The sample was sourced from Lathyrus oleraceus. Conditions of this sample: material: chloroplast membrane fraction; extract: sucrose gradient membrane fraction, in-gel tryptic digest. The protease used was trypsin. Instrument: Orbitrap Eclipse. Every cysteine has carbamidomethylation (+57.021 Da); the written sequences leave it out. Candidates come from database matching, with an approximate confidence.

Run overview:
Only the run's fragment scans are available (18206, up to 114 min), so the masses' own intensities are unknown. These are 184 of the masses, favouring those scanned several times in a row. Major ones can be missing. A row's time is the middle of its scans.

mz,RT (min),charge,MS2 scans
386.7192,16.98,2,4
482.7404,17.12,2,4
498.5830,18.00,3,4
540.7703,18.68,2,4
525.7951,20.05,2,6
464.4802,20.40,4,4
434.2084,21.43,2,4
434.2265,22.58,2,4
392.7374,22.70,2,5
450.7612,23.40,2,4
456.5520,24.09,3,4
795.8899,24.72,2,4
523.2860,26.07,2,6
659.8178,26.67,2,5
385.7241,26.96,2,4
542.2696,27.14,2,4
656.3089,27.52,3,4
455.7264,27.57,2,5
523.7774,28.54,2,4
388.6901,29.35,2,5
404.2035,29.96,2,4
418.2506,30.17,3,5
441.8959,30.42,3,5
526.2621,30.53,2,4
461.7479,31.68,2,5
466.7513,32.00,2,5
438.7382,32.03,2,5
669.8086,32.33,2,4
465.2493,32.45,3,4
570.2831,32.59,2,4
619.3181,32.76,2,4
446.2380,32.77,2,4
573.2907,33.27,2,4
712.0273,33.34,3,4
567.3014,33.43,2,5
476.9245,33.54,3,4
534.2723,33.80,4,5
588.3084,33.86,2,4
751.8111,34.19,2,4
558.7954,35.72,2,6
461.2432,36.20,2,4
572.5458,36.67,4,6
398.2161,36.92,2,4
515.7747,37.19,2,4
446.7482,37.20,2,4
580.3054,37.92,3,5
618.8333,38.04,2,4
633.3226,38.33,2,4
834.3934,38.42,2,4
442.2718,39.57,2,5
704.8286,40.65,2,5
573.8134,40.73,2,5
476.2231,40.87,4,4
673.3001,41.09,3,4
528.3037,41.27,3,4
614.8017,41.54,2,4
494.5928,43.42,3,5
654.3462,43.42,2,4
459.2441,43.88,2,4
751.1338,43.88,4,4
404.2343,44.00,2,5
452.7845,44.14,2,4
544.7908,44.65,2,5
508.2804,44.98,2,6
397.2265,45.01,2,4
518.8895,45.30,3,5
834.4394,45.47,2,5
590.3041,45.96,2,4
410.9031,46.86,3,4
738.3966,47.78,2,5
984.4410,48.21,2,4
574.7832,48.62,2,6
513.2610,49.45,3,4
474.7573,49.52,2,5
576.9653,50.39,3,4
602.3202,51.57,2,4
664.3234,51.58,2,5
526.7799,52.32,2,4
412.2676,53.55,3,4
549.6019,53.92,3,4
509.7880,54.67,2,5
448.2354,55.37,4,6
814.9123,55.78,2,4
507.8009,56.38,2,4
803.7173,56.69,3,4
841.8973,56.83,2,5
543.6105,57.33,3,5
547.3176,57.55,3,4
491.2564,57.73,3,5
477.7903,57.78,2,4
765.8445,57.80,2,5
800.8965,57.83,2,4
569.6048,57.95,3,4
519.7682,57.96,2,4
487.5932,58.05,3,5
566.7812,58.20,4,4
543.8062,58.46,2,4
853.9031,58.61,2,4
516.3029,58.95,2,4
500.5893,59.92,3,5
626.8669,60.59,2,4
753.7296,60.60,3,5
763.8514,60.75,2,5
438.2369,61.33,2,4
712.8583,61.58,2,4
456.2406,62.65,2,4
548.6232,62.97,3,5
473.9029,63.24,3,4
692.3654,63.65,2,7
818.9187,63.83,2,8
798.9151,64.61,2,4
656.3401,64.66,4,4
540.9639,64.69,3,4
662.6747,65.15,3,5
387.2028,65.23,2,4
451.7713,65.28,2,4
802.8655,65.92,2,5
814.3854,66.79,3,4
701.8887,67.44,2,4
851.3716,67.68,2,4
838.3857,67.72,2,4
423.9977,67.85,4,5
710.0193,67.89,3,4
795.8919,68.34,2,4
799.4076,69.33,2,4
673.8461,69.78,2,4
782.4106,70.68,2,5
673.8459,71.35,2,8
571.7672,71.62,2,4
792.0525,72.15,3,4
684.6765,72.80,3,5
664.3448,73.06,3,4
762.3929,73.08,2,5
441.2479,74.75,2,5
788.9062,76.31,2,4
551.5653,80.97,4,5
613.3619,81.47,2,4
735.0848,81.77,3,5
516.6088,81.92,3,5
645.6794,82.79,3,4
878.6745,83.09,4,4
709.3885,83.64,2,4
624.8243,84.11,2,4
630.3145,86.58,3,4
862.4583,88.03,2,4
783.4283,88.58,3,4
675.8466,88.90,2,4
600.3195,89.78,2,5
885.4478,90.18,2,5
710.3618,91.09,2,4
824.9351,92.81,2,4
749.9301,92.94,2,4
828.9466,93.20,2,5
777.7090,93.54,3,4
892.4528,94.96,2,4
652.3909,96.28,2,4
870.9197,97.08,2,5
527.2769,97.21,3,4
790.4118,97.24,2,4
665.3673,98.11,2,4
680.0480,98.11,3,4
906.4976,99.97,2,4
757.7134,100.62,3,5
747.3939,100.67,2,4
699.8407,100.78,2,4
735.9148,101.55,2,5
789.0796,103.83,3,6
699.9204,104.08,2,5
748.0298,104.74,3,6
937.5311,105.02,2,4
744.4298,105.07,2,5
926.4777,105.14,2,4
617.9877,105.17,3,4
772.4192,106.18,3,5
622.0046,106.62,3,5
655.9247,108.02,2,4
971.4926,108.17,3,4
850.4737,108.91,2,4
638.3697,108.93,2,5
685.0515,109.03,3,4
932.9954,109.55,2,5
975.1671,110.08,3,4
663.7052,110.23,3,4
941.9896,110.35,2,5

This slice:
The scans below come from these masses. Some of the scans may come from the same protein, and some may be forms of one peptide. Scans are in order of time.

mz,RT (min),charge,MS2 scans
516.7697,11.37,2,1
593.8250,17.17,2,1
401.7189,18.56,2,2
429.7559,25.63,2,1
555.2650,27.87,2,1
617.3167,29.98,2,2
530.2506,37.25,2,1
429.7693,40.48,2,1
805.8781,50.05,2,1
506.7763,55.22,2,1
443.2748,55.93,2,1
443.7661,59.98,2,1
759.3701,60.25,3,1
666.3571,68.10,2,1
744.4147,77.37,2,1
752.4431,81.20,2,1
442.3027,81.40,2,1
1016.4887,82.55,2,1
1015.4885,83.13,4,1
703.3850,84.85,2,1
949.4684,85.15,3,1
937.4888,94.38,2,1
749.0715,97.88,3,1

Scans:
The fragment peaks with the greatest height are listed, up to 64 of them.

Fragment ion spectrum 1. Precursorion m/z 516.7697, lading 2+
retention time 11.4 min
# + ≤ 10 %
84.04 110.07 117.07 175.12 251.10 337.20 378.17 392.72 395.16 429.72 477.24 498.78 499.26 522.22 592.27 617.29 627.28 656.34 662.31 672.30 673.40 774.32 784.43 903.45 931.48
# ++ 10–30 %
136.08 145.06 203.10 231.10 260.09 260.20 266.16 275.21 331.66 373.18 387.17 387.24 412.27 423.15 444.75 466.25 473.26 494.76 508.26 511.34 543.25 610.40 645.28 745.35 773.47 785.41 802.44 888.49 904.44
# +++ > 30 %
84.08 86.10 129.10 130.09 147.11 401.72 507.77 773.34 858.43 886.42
Best hit: TEEREQIK
Confidence: very high
From: Keratin, type II cytoskeletal 5 (KRT5, P13647, Homo sapiens) (or a close relative), a common contaminant
Ions assigned: 147.11 = y1 +K; 260.20 = y2 +I; 673.40 = y5 +REQ; 337.20 = y5^2+; 802.44 = y6 +E; 401.72 = y6^2+; 931.48 = y7 +E; 466.25 = y7^2+; 231.10 = b2 +TE; 645.28 = b5 +ERE; 773.34 = b6 +Q; 387.17 = b6^2+; 886.42 = b7 +I; 129.10 = y1-18; 130.09 = y1-17; 784.43 = y6-18; 785.41 = y6-17; 392.72 = y6-18^2+; 378.17 = b6-18^2+; 203.10 = a2; 617.29 = a5; 745.35 = a6; 858.43 = a7; 508.26 = prec-17^2+; 543.25 = internal-EREQ; 84.04 = imm E-18; 84.08 = imm K-17; 86.10 = imm L/I

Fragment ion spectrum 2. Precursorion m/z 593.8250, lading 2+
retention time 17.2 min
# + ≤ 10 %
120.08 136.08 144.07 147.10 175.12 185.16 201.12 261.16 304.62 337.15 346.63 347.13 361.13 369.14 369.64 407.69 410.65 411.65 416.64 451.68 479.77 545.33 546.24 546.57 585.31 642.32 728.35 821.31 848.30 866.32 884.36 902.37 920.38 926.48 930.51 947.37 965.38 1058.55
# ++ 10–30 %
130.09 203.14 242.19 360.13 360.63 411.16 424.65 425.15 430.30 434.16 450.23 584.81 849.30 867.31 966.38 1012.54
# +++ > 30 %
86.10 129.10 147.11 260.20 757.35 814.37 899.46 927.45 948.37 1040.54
Best hit: VERQEDGILK
Confidence: very high
From: Large ribosomal subunit protein uL6c (KIW84_012907, A0A9D5GXB0)
Ions assigned: 147.11 = y1 +K; 260.20 = y2 +L; 430.30 = y4 +GI; 545.33 = y5 +D; 479.77 = y8^2+ +RQE; 642.32 = b5; 757.35 = b6 +D; 814.37 = b7 +G; 407.69 = b7^2+; 927.45 = b8 +I; 1040.54 = b9 +L; 129.10 = y1-18; 130.09 = y1-17; 242.19 = y2-18; 201.12 = a2; 899.46 = a8; 1012.54 = a9; 584.81 = prec-18^2+; 585.31 = prec-17^2+; 86.10 = imm L/I

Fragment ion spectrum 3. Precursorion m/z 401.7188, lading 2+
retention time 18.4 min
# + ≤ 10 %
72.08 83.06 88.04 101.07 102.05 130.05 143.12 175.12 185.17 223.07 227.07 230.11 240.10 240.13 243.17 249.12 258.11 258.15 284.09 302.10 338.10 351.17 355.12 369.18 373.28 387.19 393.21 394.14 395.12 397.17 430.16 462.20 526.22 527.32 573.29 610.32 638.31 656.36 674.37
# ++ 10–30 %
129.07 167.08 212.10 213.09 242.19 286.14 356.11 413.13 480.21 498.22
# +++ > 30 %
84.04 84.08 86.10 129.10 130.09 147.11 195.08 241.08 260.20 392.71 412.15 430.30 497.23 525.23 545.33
Relative to scan 2, the neutral mass is about 384.21 Da lighter. Shared peaks include that scan's y1, y2, y4 and y5. Shifted by that mass: scan 2's b5 to 258.11 (b2 here), b7 to 430.16 (b4 here).
Best hit: QEDGILK
Confidence: very high
From: Large ribosomal subunit protein uL6c (KIW84_012907, A0A9D5GXB0)
Ions assigned: 147.11 = y1 +K; 260.20 = y2 +L; 373.28 = y3 +I; 430.30 = y4 +G; 545.33 = y5 +D; 674.37 = y6 +E; 258.11 = b2 +QE; 430.16 = b4 +DG; 129.10 = y1-18; 130.09 = y1-17; 242.19 = y2-18; 243.17 = y2-17; 527.32 = y5-18; 656.36 = y6-18; 240.10 = b2-18; 241.08 = b2-17; 355.12 = b3-18; 356.11 = b3-17; 412.15 = b4-18; 413.13 = b4-17; 525.23 = b5-18; 526.22 = b5-17; 638.31 = b6-18; 101.07 = a1; 230.11 = a2; 392.71 = prec-18^2+; 393.21 = prec-17^2+; 284.09 = internal-EDG-18; 286.14 = internal-DGI; 302.10 = internal-EDG; 84.04 = imm E-18; 84.08 = imm K-17; 86.10 = imm L/I; 88.04 = imm D; 102.05 = imm E

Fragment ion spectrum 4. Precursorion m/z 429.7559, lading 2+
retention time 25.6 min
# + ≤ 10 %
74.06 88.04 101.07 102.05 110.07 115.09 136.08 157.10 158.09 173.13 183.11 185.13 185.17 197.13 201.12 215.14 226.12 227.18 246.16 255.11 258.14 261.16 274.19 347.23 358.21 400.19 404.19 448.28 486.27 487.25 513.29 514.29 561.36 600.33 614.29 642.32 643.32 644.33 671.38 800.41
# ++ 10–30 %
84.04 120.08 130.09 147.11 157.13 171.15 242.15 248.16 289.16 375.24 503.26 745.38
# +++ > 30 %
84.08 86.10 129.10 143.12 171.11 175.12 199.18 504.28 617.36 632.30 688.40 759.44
Best hit: VAALETVR
Confidence: very high
From: CRAL-TRIO domain-containing protein (KIW84_075952, A0A9D4VV54)
Ions assigned: 175.12 = y1 +R; 274.19 = y2 +V; 375.24 = y3 +T; 504.28 = y4 +E; 617.36 = y5 +L; 688.40 = y6 +A; 759.44 = y7 +A; 171.11 = b2 +VA; 242.15 = b3 +A; 158.09 = y1-17; 358.21 = y3-17; 486.27 = y4-18; 487.25 = y4-17; 600.33 = y5-17; 671.38 = y6-17; 143.12 = a2; 157.13 = internal-AL-28; 173.13 = internal-TV-28; 183.11 = internal-TV-18; 185.13 = internal-AL; 201.12 = internal-TV; 74.06 = imm T; 84.04 = imm E-18; 86.10 = imm L/I; 102.05 = imm E
Further peaks fit a co-eluting peptide: LLEVDNR (2+), giving 227.18 = b2; 289.16 = y2; 404.19 = y3; 503.26 = y4; 632.30 = y5; 745.38 = y6

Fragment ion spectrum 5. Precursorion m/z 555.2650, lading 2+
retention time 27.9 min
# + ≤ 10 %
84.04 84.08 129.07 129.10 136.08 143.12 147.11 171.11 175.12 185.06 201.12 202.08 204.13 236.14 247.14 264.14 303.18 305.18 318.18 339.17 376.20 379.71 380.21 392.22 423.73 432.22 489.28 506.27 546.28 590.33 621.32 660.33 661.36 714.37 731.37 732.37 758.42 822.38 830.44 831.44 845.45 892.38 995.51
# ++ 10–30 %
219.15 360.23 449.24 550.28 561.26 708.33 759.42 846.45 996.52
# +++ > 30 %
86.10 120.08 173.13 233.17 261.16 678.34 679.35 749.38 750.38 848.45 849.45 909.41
Best hit: SLSNFEEQR
Confidence: very high
From: RAP domain-containing protein (KIW84_045151, A0A9D5AWW3)
Ions assigned: 175.12 = y1 +R; 303.18 = y2 +Q; 432.22 = y3 +E; 561.26 = y4 +E; 708.33 = y5 +F; 822.38 = y6 +N; 909.41 = y7 +S; 201.12 = b2 +SL; 892.38 = y7-17; 173.13 = a2; 84.04 = imm E-18; 86.10 = imm L/I; 120.08 = imm F
Further peaks fit a co-eluting peptide: IFVAGATGSTGK (2+), giving 147.11 = y1; 204.13 = y2; 261.16 = b2; 305.18 = y3; 360.23 = b3; 392.22 = y4; 449.24 = y5; 550.28 = y6; 621.32 = y7; 678.34 = y8; 749.38 = y9; 848.45 = y10; 995.51 = y11

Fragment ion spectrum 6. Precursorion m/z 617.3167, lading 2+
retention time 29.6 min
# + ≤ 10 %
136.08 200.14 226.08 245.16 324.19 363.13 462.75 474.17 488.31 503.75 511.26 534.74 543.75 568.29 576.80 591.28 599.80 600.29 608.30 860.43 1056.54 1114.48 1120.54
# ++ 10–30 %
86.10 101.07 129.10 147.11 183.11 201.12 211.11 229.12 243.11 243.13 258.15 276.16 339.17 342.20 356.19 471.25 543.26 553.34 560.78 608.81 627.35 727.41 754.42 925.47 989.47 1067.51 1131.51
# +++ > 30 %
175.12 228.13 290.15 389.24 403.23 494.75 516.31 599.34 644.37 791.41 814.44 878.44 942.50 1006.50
Best hit: LNQSM[Oxidation]QILDR
Confidence: very high
From: Uncharacterized protein (KIW84_010165, A0A9D4YJA7)
Ions assigned: 175.12 = y1 +R; 290.15 = y2 +D; 403.23 = y3 +L; 516.31 = y4 +I; 644.37 = y5 +Q; 791.41 = y6 +M[Oxidation]; 878.44 = y7 +S; 1006.50 = y8 +Q; 503.75 = y8^2+; 1120.54 = y9 +N; 560.78 = y9^2+; 228.13 = b2 +LN; 356.19 = b3 +Q; 627.35 = y5-17; 727.41 = y6-64; 814.44 = y7-64; 860.43 = y7-18; 942.50 = y8-64; 989.47 = y8-17; 494.75 = y8-18^2+; 1056.54 = y9-64; 211.11 = b2-17; 339.17 = b3-17; 200.14 = a2; 608.81 = prec-17^2+; 201.12 = internal-LD-28; 229.12 = internal-LD; 243.11 = internal-NQ; 342.20 = internal-ILD; 363.13 = internal-QSM[Oxidation]; 86.10 = imm L/I; 101.07 = imm Q

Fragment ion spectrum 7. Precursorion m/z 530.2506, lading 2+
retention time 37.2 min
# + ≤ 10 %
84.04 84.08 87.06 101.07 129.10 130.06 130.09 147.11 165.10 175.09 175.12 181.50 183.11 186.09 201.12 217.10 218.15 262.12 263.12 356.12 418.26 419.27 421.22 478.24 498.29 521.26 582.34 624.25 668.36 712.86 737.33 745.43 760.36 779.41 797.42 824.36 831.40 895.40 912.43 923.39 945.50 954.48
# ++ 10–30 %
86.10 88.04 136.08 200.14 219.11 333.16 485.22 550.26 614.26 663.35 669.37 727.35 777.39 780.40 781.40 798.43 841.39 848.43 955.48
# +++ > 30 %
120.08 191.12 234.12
Best hit: FANIEYM[Oxidation]R
Confidence: very high
From: Aminotransferase class I/classII large domain-containing protein (KIW84_072703, A0A9D4ZXV3)
Ions assigned: 175.12 = y1 +R; 485.22 = y3 +YM[Oxidation]; 614.26 = y4 +E; 727.35 = y5 +I; 841.39 = y6 +N; 912.43 = y7 +A; 219.11 = b2 +FA; 333.16 = b3 +N; 421.22 = y3-64; 550.26 = y4-64; 663.35 = y5-64; 777.39 = y6-64; 824.36 = y6-17; 848.43 = y7-64; 895.40 = y7-17; 191.12 = a2; 186.09 = internal-AN; 84.04 = imm E-18; 86.10 = imm L/I; 87.06 = imm N; 120.08 = imm F; 136.08 = imm Y

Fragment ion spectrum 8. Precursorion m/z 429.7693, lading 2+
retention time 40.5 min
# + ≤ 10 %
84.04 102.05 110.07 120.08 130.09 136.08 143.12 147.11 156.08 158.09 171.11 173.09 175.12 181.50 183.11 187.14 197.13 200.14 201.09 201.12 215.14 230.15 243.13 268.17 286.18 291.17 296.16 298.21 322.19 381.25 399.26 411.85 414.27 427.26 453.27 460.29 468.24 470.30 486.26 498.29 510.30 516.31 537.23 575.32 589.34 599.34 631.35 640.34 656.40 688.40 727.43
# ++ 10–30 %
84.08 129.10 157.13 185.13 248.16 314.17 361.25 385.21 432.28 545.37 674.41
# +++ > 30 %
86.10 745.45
Best hit: IAEIALTK
Confidence: very high
From: RAP domain-containing protein (KIW84_045151, A0A9D5AWW3)
Ions assigned: 147.11 = y1 +K; 248.16 = y2 +T; 361.25 = y3 +L; 432.28 = y4 +A; 545.37 = y5 +I; 674.41 = y6 +E; 745.45 = y7 +A; 185.13 = b2 +IA; 314.17 = b3 +E; 427.26 = b4 +I; 498.29 = b5 +A; 129.10 = y1-18; 130.09 = y1-17; 230.15 = y2-18; 414.27 = y4-18; 656.40 = y6-18; 727.43 = y7-18; 296.16 = b3-18; 157.13 = a2; 286.18 = a3; 399.26 = a4; 470.30 = a5; 173.09 = internal-AE-28; 187.14 = internal-LT-28; 197.13 = internal-LT-18; 201.09 = internal-AE; 215.14 = internal-LT; 243.13 = internal-EI; 298.21 = internal-IAL; 385.21 = internal-AEIA; 84.04 = imm E-18; 84.08 = imm K-17; 86.10 = imm L/I; 102.05 = imm E

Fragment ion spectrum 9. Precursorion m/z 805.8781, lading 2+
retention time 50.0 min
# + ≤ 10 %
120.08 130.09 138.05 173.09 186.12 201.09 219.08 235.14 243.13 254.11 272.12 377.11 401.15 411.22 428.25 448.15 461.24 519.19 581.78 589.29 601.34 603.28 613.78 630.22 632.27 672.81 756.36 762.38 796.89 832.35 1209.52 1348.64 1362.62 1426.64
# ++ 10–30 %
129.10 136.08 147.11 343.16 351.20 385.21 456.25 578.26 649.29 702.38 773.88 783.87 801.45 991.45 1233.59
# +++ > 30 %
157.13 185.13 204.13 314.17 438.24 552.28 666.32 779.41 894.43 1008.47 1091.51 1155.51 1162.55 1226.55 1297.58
Best hit: ALEAAM[Oxidation]NDINNSFGK
Confidence: very high
From: DNA repair protein recA homolog 1, chloroplastic (KIW84_044152, A0A9D5AQ07)
Ions assigned: 147.11 = y1 +K; 204.13 = y2 +G; 351.20 = y3 +F; 438.24 = y4 +S; 552.28 = y5 +N; 666.32 = y6 +N; 779.41 = y7 +I; 894.43 = y8 +D; 1008.47 = y9 +N; 1155.51 = y10 +M[Oxidation]; 578.26 = y10^2+; 1226.55 = y11 +A; 613.78 = y11^2+; 1297.58 = y12 +A; 649.29 = y12^2+; 1426.64 = y13 +E; 185.13 = b2 +AL; 314.17 = b3 +E; 385.21 = b4 +A; 456.25 = b5 +A; 603.28 = b6 +M[Oxidation]; 832.35 = b8 +ND; 129.10 = y1-18; 130.09 = y1-17; 186.12 = y2-18; 762.38 = y7-17; 991.45 = y9-17; 1091.51 = y10-64; 1162.55 = y11-64; 1209.52 = y11-17; 581.78 = y11-64^2+; 1233.59 = y12-64; 157.13 = a2; 428.25 = a5; 773.88 = prec-64^2+; 173.09 = internal-EA-28; 201.09 = internal-EA; 219.08 = internal-AM[Oxidation]; 243.13 = internal-LE; 254.11 = internal-EAA-18; 272.12 = internal-EAA; 343.16 = internal-NDI; 377.11 = internal-M[Oxidation]ND; 448.15 = internal-AM[Oxidation]ND; 120.08 = imm F
Further peaks fit a co-eluting peptide: VYDGDM[Oxidation]IVLQGQEK (2+), giving 461.24 = y4; 589.29 = y5; 702.38 = y6; 801.45 = y7; 1348.64 = y12

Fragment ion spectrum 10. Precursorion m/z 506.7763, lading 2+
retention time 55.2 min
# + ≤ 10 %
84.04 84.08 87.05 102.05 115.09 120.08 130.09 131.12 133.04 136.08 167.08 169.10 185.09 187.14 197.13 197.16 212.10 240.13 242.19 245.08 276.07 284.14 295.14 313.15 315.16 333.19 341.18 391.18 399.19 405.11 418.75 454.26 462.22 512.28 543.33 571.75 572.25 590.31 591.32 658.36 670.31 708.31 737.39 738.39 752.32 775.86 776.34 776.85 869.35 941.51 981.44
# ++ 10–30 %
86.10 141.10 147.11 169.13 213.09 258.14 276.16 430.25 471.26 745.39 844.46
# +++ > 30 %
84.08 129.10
Best hit: APVSDIPWK
Confidence: very high
From: Ascorbate transporter (KIW84_033599, A0A9D4XX09)
Ions assigned: 147.11 = y1 +K; 333.19 = y2 +W; 430.25 = y3 +P; 543.33 = y4 +I; 658.36 = y5 +D; 745.39 = y6 +S; 844.46 = y7 +V; 941.51 = y8 +P; 471.26 = y8^2+; 169.10 = b2 +AP; 129.10 = y1-18; 130.09 = y1-17; 141.10 = a2; 399.19 = internal-PVSD; 84.08 = imm K-17; 86.10 = imm L/I

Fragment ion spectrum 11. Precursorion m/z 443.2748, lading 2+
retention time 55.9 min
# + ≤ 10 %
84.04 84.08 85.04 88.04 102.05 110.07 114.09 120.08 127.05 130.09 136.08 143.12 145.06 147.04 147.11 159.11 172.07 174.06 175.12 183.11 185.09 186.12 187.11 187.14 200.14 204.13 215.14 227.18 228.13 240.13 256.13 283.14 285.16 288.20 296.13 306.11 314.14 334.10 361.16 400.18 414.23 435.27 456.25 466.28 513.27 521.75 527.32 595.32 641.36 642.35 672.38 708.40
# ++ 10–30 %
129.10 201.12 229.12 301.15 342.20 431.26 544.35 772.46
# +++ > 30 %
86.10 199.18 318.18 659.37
Best hit: LIDLINGK
Confidence: very high
From: DEAD-box ATP-dependent RNA helicase 3 (KIW84_064259, A0A9D4WDV2)
Ions assigned: 147.11 = y1 +K; 204.13 = y2 +G; 318.18 = y3 +N; 431.26 = y4 +I; 544.35 = y5 +L; 659.37 = y6 +D; 772.46 = y7 +I; 227.18 = b2 +LI; 342.20 = b3 +D; 129.10 = y1-18; 130.09 = y1-17; 186.12 = y2-18; 187.11 = y2-17; 301.15 = y3-17; 414.23 = y4-17; 527.32 = y5-17; 641.36 = y6-18; 642.35 = y6-17; 199.18 = a2; 172.07 = internal-NG; 200.14 = internal-IN-28; 201.12 = internal-ID-28; 228.13 = internal-IN; 229.12 = internal-ID; 285.16 = internal-ING; 456.25 = internal-DLIN; 84.08 = imm K-17; 86.10 = imm L/I; 88.04 = imm D

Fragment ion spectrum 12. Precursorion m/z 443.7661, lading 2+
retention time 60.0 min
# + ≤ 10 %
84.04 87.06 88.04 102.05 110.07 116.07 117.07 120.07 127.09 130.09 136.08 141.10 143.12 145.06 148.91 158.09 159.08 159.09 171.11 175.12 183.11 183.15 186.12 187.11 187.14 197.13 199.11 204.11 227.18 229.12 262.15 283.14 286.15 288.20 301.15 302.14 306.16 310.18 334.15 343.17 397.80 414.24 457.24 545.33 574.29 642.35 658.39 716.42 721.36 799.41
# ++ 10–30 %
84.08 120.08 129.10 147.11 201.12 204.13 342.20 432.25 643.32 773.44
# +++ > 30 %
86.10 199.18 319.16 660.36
Best hit: LIDLIN[Deamidated]GK
Confidence: very low
Alternative assignments: LIDIIN[Deamidated]GK, very low; ILDIIN[Deamidated]GK, very low
The I/L forms fit the peaks equally well.
From: DEAD-box ATP-dependent RNA helicase 3 (KIW84_064259, A0A9D4WDV2)
Ions assigned (top candidate): 147.11 = y1 +K; 204.13 = y2 +G; 319.16 = y3 +N[Deamidated]; 432.25 = y4 +I; 545.33 = y5 +L; 660.36 = y6 +D; 773.44 = y7 +I; 227.18 = b2 +LI; 342.20 = b3 +D; 129.10 = y1-18; 130.09 = y1-17; 186.12 = y2-18; 187.11 = y2-17; 301.15 = y3-18; 302.14 = y3-17; 414.24 = y4-18; 642.35 = y6-18; 643.32 = y6-17; 199.18 = a2; 201.12 = internal-ID-28; 229.12 = internal-ID; 84.08 = imm K-17; 86.10 = imm L/I; 88.04 = imm D

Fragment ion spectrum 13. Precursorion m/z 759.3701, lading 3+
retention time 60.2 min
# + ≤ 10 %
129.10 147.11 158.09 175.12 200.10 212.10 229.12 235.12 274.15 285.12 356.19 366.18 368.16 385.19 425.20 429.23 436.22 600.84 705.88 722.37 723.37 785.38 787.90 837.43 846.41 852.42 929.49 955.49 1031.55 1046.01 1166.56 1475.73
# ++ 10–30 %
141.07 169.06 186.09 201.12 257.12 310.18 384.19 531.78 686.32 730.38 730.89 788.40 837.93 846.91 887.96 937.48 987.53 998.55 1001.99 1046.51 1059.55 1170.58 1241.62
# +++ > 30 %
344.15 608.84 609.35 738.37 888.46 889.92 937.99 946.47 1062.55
Best hit: ANAQLSSEPHASQGIVNFDYK
Confidence: very high
From: Uncharacterized protein (KIW84_070198, A0A9D4VFM4)
Ions assigned: 147.11 = y1 +K; 310.18 = y2 +Y; 425.20 = y3 +D; 686.32 = y5 +NF; 785.38 = y6 +V; 955.49 = y8 +GI; 1170.58 = y10 +SQ; 1241.62 = y11 +A; 1475.73 = y13 +PH; 738.37 = y13^2+; 846.41 = y15^2+ +SE; 889.92 = y16^2+ +S; 946.47 = y17^2+ +L; 1046.01 = y19^2+ +AQ; 186.09 = b2 +AN; 257.12 = b3 +A; 385.19 = b4 +Q; 129.10 = y1-18; 384.19 = y6-18^2+; 937.48 = y8-18; 1001.99 = y18-17^2+; 169.06 = b2-17; 368.16 = b4-17; 158.09 = a2; 846.91 = y15^2+ isotope; 1046.51 = y19^2+ isotope

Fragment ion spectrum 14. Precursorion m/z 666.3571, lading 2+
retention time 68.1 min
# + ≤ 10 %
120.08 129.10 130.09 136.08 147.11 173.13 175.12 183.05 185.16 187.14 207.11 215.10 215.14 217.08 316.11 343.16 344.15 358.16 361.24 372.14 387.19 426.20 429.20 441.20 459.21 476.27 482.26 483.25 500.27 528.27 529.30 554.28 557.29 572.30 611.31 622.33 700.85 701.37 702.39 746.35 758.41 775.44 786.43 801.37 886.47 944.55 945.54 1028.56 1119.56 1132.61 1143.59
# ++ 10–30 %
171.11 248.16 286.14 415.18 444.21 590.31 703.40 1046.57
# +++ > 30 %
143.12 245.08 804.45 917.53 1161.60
Best hit: AVDEITLNDITK
Confidence: very high
From: Complex III subunit II (KIW84_045995, A0A9D4XLW6)
Ions assigned: 147.11 = y1 +K; 248.16 = y2 +T; 361.24 = y3 +I; 476.27 = y4 +D; 590.31 = y5 +N; 703.40 = y6 +L; 804.45 = y7 +T; 917.53 = y8 +I; 1046.57 = y9 +E; 1161.60 = y10 +D; 171.11 = b2 +AV; 286.14 = b3 +D; 415.18 = b4 +E; 528.27 = b5 +I; 129.10 = y1-18; 130.09 = y1-17; 786.43 = y7-18; 1028.56 = y9-18; 1143.59 = y10-18; 622.33 = y11-17^2+; 611.31 = b6-18; 143.12 = a2; 387.19 = a4; 500.27 = a5; 187.14 = internal-IT-28; 215.10 = internal-VD; 215.14 = internal-IT; 217.08 = internal-DE-28; 245.08 = internal-DE; 343.16 = internal-LND; 344.15 = internal-VDE; 358.16 = internal-DEI; 444.21 = internal-TLND; 459.21 = internal-DEIT

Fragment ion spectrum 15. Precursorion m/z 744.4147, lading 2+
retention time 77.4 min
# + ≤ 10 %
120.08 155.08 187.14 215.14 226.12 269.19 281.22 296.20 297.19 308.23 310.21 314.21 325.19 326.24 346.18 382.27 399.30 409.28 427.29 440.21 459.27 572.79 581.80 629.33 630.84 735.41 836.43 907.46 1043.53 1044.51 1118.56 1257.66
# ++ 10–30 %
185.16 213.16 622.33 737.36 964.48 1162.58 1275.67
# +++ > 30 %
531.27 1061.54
Best hit: IVLTPGAVDYLNGR
Confidence: very high
From: Large ribosomal subunit protein uL4c (KIW84_046333, A0A9D4XMU7)
Ions assigned: 346.18 = y3 +NGR; 459.27 = y4 +L; 622.33 = y5 +Y; 737.36 = y6 +D; 836.43 = y7 +V; 907.46 = y8 +A; 964.48 = y9 +G; 1061.54 = y10 +P; 531.27 = y10^2+; 1162.58 = y11 +T; 581.80 = y11^2+; 1275.67 = y12 +L; 213.16 = b2 +IV; 326.24 = b3 +L; 427.29 = b4 +T; 1043.53 = y10-18; 1044.51 = y10-17; 572.79 = y11-18^2+; 1257.66 = y12-18; 629.33 = y12-18^2+; 308.23 = b3-18; 409.28 = b4-18; 185.16 = a2; 399.30 = a4; 735.41 = prec-18^2+; 155.08 = internal-PG; 187.14 = internal-LT-28; 215.14 = internal-LT; 226.12 = internal-PGA; 296.20 = internal-VLT-18; 314.21 = internal-VLT; 325.19 = internal-PGAV; 440.21 = internal-PGAVD

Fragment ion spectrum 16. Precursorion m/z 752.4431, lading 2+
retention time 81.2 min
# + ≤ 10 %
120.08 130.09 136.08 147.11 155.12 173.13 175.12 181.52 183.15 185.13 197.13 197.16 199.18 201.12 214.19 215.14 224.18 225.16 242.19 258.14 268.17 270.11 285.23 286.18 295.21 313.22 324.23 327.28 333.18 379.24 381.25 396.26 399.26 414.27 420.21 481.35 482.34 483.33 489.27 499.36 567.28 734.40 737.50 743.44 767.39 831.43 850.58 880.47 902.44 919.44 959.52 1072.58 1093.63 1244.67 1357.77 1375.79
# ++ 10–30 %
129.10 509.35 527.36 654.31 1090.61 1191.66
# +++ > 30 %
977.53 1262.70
Best hit: KLATLPLLSFSGEK
Confidence: very high
From: Large ribosomal subunit protein uL4c (KIW84_046333, A0A9D4XMU7)
Ions assigned: 147.11 = y1 +K; 333.18 = y3 +GE; 420.21 = y4 +S; 567.28 = y5 +F; 654.31 = y6 +S; 767.39 = y7 +L; 977.53 = y9 +PL; 489.27 = y9^2+; 1090.61 = y10 +L; 1191.66 = y11 +T; 1262.70 = y12 +A; 1375.79 = y13 +L; 242.19 = b2 +KL; 313.22 = b3 +A; 414.27 = b4 +T; 527.36 = b5 +L; 850.58 = b8 +PLL; 1357.77 = b13; 129.10 = y1-18; 130.09 = y1-17; 258.14 = y2-18; 959.52 = y9-18; 224.18 = b2-18; 225.16 = b2-17; 295.21 = b3-18; 396.26 = b4-18; 509.35 = b5-18; 214.19 = a2; 285.23 = a3; 499.36 = a5; 743.44 = prec-18^2+; 173.13 = internal-LS-28; 185.13 = internal-LA; 197.13 = internal-TL-18; 201.12 = internal-LS; 215.14 = internal-TL; 268.17 = internal-LAT-18; 286.18 = internal-LAT; 324.23 = internal-LPL; 120.08 = imm F

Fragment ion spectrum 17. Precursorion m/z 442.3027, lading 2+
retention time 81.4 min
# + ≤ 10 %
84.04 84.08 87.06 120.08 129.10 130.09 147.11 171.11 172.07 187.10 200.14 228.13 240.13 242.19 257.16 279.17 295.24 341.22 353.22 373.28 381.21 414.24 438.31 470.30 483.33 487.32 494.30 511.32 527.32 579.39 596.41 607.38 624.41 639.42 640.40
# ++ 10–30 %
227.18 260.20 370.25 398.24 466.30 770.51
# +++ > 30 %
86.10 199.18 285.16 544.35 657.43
Best hit: LLLGNLLK
Confidence: very high
From: Zinc metalloprotease egy2 (KIW84_021136, A0A9D4YCN1)
Ions assigned: 147.11 = y1 +K; 260.20 = y2 +L; 373.28 = y3 +L; 487.32 = y4 +N; 544.35 = y5 +G; 657.43 = y6 +L; 770.51 = y7 +L; 227.18 = b2 +LL; 511.32 = b5 +LGN; 624.41 = b6 +L; 129.10 = y1-18; 130.09 = y1-17; 242.19 = y2-18; 470.30 = y4-17; 527.32 = y5-17; 640.40 = y6-17; 494.30 = b5-17; 607.38 = b6-17; 199.18 = a2; 483.33 = a5; 596.41 = a6; 171.11 = internal-LG; 172.07 = internal-GN; 200.14 = internal-NL-28; 228.13 = internal-NL; 285.16 = internal-LGN; 341.22 = internal-NLL; 398.24 = internal-LLGN; 84.08 = imm K-17; 86.10 = imm L/I; 87.06 = imm N

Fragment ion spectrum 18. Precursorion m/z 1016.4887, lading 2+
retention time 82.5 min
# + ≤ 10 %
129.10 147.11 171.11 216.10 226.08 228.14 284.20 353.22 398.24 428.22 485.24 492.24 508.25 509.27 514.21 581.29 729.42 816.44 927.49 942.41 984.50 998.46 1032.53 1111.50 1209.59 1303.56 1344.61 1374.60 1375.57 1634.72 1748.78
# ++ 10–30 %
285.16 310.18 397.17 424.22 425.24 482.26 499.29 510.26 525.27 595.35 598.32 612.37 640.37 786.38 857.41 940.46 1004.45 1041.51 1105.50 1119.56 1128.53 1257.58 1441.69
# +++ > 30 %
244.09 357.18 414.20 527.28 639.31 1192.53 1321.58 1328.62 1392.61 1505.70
Best hit: IGINEIAESTM[Oxidation]AFNTNYK
Confidence: very high
From: mitochondrial processing peptidase (KIW84_034697, A0A9D4Y4M4)
Ions assigned: 147.11 = y1 +K; 310.18 = y2 +Y; 424.22 = y3 +N; 525.27 = y4 +T; 639.31 = y5 +N; 786.38 = y6 +F; 857.41 = y7 +A; 1004.45 = y8 +M[Oxidation]; 1105.50 = y9 +T; 1192.53 = y10 +S; 1321.58 = y11 +E; 1392.61 = y12 +A; 1505.70 = y13 +I; 1634.72 = y14 +E; 1748.78 = y15 +N; 171.11 = b2 +IG; 284.20 = b3 +I; 398.24 = b4 +N; 527.28 = b5 +E; 640.37 = b6 +I; 129.10 = y1-18; 508.25 = y4-17; 940.46 = y8-64; 1128.53 = y10-64; 1257.58 = y11-64; 1303.56 = y11-18; 1328.62 = y12-64; 1374.60 = y12-18; 1375.57 = y12-17; 1441.69 = y13-64; 509.27 = b5-18; 510.26 = b5-17; 499.29 = a5; 612.37 = a6; 216.10 = internal-NT; 226.08 = internal-NE-18; 228.14 = internal-IN; 244.09 = internal-NE; 285.16 = internal-GIN; 357.18 = internal-INE; 414.20 = internal-GINE; 428.22 = internal-NEIA

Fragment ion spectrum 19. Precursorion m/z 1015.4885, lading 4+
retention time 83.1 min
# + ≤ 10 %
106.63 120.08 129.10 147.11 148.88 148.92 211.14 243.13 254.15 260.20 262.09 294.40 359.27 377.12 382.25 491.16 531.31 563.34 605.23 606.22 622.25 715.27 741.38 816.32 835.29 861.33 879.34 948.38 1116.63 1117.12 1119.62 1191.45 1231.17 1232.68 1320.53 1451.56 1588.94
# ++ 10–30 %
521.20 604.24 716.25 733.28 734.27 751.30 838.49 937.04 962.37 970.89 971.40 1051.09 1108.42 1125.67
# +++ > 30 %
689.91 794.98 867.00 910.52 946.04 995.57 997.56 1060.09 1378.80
Best hit: FSDGNTEQNDTQNM[Oxidation]DNIEVASGSPLPGVKPQQLGDVIK
Confidence: very high
From: Zinc metalloprotease egy2 (KIW84_021136, A0A9D4YCN1)
Ions assigned: 147.11 = y1 +K; 260.20 = y2 +I; 359.27 = y3 +V; 531.31 = y5 +GD; 997.56 = y9; 1125.67 = y10 +K; 563.34 = y10^2+; 1378.80 = y13 +PGV; 689.91 = y13^2+; 1588.94 = y15 +PL; 794.98 = y15^2+; 838.49 = y16^2+ +S; 867.00 = y17^2+ +G; 910.52 = y18^2+ +S; 946.04 = y19^2+ +A; 995.57 = y20^2+ +V; 1060.09 = y21^2+ +E; 1116.63 = y22^2+ +I; 1231.17 = y24^2+ +DN; 521.20 = b5; 622.25 = b6 +T; 751.30 = b7 +E; 879.34 = b8 +Q; 1108.42 = b10 +ND; 1451.56 = b13 +TQN; 129.10 = y1-18; 937.04 = y19-18^2+; 1051.09 = y21-18^2+; 604.24 = b6-18; 733.28 = b7-18; 734.27 = b7-17; 1191.45 = b11-18; 211.14 = internal-PL; 243.13 = internal-IE; 254.15 = internal-PGV; 262.09 = internal-NM[Oxidation]; 377.12 = internal-NM[Oxidation]D; 382.25 = internal-PGVK; 120.08 = imm F

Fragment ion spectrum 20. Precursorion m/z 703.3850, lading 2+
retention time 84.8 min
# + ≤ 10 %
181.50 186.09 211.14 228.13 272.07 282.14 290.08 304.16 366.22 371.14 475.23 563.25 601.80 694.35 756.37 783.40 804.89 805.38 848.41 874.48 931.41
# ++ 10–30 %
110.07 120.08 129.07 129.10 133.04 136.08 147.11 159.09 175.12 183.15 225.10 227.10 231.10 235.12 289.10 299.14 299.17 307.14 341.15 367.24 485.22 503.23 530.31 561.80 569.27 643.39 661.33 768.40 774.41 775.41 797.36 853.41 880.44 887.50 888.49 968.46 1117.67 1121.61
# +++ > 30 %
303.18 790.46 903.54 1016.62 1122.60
Best hit: AGCTLIFLNQIR
Confidence: very high
From: DNA repair protein recA homolog 1, chloroplastic (KIW84_044152, A0A9D5AQ07)
Ions assigned: 175.12 = y1 +R; 530.31 = y4 +NQI; 643.39 = y5 +L; 790.46 = y6 +F; 903.54 = y7 +I; 1016.62 = y8 +L; 1117.67 = y9 +T; 129.07 = b2 +AG; 289.10 = b3 +C; 503.23 = b5 +TL; 485.22 = b5-18; 475.23 = a5; 120.08 = imm F; 133.04 = imm C(cam)
Further peaks fit a co-eluting peptide: QGLLCGADGLPHLIVSGDQR (3+), giving 186.09 = b2; 299.17 = b3; 303.18 = y2; 661.33 = y6; 774.41 = y7; 887.50 = y8; 1121.61 = y10

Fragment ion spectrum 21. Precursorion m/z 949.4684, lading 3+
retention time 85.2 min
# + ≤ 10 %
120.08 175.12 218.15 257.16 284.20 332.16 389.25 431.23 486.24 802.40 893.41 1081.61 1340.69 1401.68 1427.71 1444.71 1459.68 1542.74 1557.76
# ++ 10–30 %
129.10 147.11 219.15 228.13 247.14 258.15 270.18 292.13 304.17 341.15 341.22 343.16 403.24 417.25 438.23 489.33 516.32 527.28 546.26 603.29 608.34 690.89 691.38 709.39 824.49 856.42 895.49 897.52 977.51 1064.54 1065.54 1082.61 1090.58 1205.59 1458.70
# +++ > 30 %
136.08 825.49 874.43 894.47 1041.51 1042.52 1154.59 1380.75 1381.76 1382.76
Best hit: IAVQDPSYPAYVDSSVIM[Oxidation]GQTGLYQK
Confidence: very high
From: Aminotransferase class I/classII large domain-containing protein (KIW84_072703, A0A9D4ZXV3)
Ions assigned: 147.11 = y1 +K; 438.23 = y3 +YQ; 608.34 = y5 +GL; 709.39 = y6 +T; 894.47 = y8 +GQ; 1041.51 = y9 +M[Oxidation]; 1154.59 = y10 +I; 1340.69 = y12 +SV; 1427.71 = y13 +S; 1542.74 = y14 +D; 284.20 = b3 +IAV; 527.28 = b5 +QD; 874.43 = b8 +PSY; 1042.52 = b10 +PA; 1205.59 = b11 +Y; 129.10 = y1-18; 257.16 = y2-18; 258.15 = y2-17; 691.38 = y6-18; 977.51 = y9-64; 1090.58 = y10-64; 856.42 = b8-18; 1401.68 = b13-18; 332.16 = internal-YPA; 341.15 = internal-QDP; 343.16 = internal-VQD; 431.23 = internal-PAYV; 546.26 = internal-PAYVD; 136.08 = imm Y

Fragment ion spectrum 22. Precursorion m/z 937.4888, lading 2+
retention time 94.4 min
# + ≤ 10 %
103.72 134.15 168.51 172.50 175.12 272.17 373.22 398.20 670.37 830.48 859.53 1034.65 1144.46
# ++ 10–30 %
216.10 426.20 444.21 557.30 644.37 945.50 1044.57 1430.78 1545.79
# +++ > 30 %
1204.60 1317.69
Best hit: SGAIDLICVDSVSALTPR
Confidence: very high
From: DNA repair protein recA homolog 1, chloroplastic (KIW84_044152, A0A9D5AQ07)
Ions assigned: 175.12 = y1 +R; 272.17 = y2 +P; 373.22 = y3 +T; 644.37 = y6 +SAL; 830.48 = y8 +SV; 945.50 = y9 +D; 1044.57 = y10 +V; 1204.60 = y11 +C; 1317.69 = y12 +I; 1430.78 = y13 +L; 1545.79 = y14 +D; 216.10 = b3 +SGA; 444.21 = b5 +ID; 557.30 = b6 +L; 670.37 = b7 +I; 426.20 = b5-18

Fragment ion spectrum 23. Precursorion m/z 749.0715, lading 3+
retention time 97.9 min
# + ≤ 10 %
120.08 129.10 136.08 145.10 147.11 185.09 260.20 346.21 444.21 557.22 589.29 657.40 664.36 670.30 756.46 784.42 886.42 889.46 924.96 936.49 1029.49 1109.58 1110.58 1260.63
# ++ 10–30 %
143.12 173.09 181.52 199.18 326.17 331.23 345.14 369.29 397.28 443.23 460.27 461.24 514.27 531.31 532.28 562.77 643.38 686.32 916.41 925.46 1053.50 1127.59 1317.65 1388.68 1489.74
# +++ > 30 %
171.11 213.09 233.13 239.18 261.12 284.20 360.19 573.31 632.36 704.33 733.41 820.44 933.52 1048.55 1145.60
Best hit: VALIPYVTAGDPDLSTTAEALK
Confidence: very high
From: CTPxI (KIW84_031560, A0A9D4XQU6)
Ions assigned: 147.11 = y1 +K; 260.20 = y2 +L; 331.23 = y3 +A; 460.27 = y4 +E; 531.31 = y5 +A; 632.36 = y6 +T; 733.41 = y7 +T; 820.44 = y8 +S; 933.52 = y9 +L; 1048.55 = y10 +D; 1145.60 = y11 +P; 573.31 = y11^2+; 1260.63 = y12 +D; 1317.65 = y13 +G; 1388.68 = y14 +A; 1489.74 = y15 +T; 924.96 = y18^2+ +PYV; 171.11 = b2 +VA; 284.20 = b3 +L; 397.28 = b4 +I; 657.40 = b6 +PY; 756.46 = b7 +V; 129.10 = y1-18; 1127.59 = y11-18; 143.12 = a2; 369.29 = a4; 145.10 = internal-TA-28; 173.09 = internal-TA; 185.09 = internal-DP-28; 213.09 = internal-DP; 233.13 = internal-PY-28; 261.12 = internal-PY; 326.17 = internal-PDL; 345.14 = internal-TAGD; 360.19 = internal-PYV; 461.24 = internal-PYVT; 532.28 = internal-PYVTA; 136.08 = imm Y; 925.46 = y18^2+ isotope

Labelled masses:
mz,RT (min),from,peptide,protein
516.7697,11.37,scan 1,TEEREQIK,"KRT5 of Homo sapiens (or a close relative), a contaminant"
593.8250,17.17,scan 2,VERQEDGILK,Large ribosomal subunit protein uL6c (A0A9D5GXB0)
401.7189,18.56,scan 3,QEDGILK,Large ribosomal subunit protein uL6c (A0A9D5GXB0)
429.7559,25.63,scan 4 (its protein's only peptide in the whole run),VAALETVR,CRAL-TRIO domain-containing protein (A0A9D4VV54) (rests on one peptide)
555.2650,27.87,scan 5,SLSNFEEQR,RAP domain-containing protein (A0A9D5AWW3)
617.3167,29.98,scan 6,LNQSM[Oxidation]QILDR,Uncharacterized protein (A0A9D4YJA7)
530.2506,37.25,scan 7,FANIEYM[Oxidation]R,Aminotransferase class I/classII large domain-containing protein (A0A9D4ZXV3)
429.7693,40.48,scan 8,IAEIALTK,RAP domain-containing protein (A0A9D5AWW3)
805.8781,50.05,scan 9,ALEAAM[Oxidation]NDINNSFGK,"DNA repair protein recA homolog 1, chloroplastic (A0A9D5AQ07)"
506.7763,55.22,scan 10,APVSDIPWK,Ascorbate transporter (A0A9D4XX09)
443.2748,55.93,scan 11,LIDLINGK,DEAD-box ATP-dependent RNA helicase 3 (A0A9D4WDV2)
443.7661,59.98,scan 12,LIDLIN[Deamidated]GK (I or L uncertain),DEAD-box ATP-dependent RNA helicase 3 (A0A9D4WDV2)
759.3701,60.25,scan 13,ANAQLSSEPHASQGIVNFDYK,Uncharacterized protein (A0A9D4VFM4)
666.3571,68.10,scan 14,AVDEITLNDITK,Complex III subunit II (A0A9D4XLW6)
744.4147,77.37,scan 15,IVLTPGAVDYLNGR,Large ribosomal subunit protein uL4c (A0A9D4XMU7)
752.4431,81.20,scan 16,KLATLPLLSFSGEK,Large ribosomal subunit protein uL4c (A0A9D4XMU7)
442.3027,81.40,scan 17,LLLGNLLK,Zinc metalloprotease egy2 (A0A9D4YCN1)
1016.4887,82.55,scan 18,IGINEIAESTM[Oxidation]AFNTNYK,mitochondrial processing peptidase (A0A9D4Y4M4)
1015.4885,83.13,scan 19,FSDGNTEQNDTQNM[Oxidation]DNIEVASGSPLPGVKPQQLGDVIK,Zinc metalloprotease egy2 (A0A9D4YCN1)
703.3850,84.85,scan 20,AGCTLIFLNQIR,"DNA repair protein recA homolog 1, chloroplastic (A0A9D5AQ07)"
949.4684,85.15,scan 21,IAVQDPSYPAYVDSSVIM[Oxidation]GQTGLYQK,Aminotransferase class I/classII large domain-containing protein (A0A9D4ZXV3)
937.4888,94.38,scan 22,SGAIDLICVDSVSALTPR,"DNA repair protein recA homolog 1, chloroplastic (A0A9D5AQ07)"
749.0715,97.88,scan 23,VALIPYVTAGDPDLSTTAEALK,CTPxI (A0A9D4XQU6)

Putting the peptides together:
- Scans 2 and 3: 2 peptides of Large ribosomal subunit protein uL6c (KIW84_012907, A0A9D5GXB0). These scans cover residues 109-118 of its 247 residues.
- Scans 5 and 8: 2 peptides of RAP domain-containing protein (KIW84_045151, A0A9D5AWW3). These scans cover residues 319-326 and 463-471 of its 641 residues.
- Scans 7 and 21: 2 peptides of Aminotransferase class I/classII large domain-containing protein (KIW84_072703, A0A9D4ZXV3). These scans cover residues 189-214 and 219-226 of its 470 residues.
- Scans 9, 20 and 22: 3 peptides of DNA repair protein recA homolog 1, chloroplastic (KIW84_044152, A0A9D5AQ07). These scans cover residues 67-81, 192-209 and 242-253 of its 415 residues.
- Scans 15 and 16: 2 peptides of Large ribosomal subunit protein uL4c (KIW84_046333, A0A9D4XMU7). These scans cover residues 53-66 and 248-261 of its 313 residues.
- Scans 17 and 19: 2 peptides of Zinc metalloprotease egy2 (KIW84_021136, A0A9D4YCN1). These scans cover residues 103-140 and 383-390 of its 516 residues.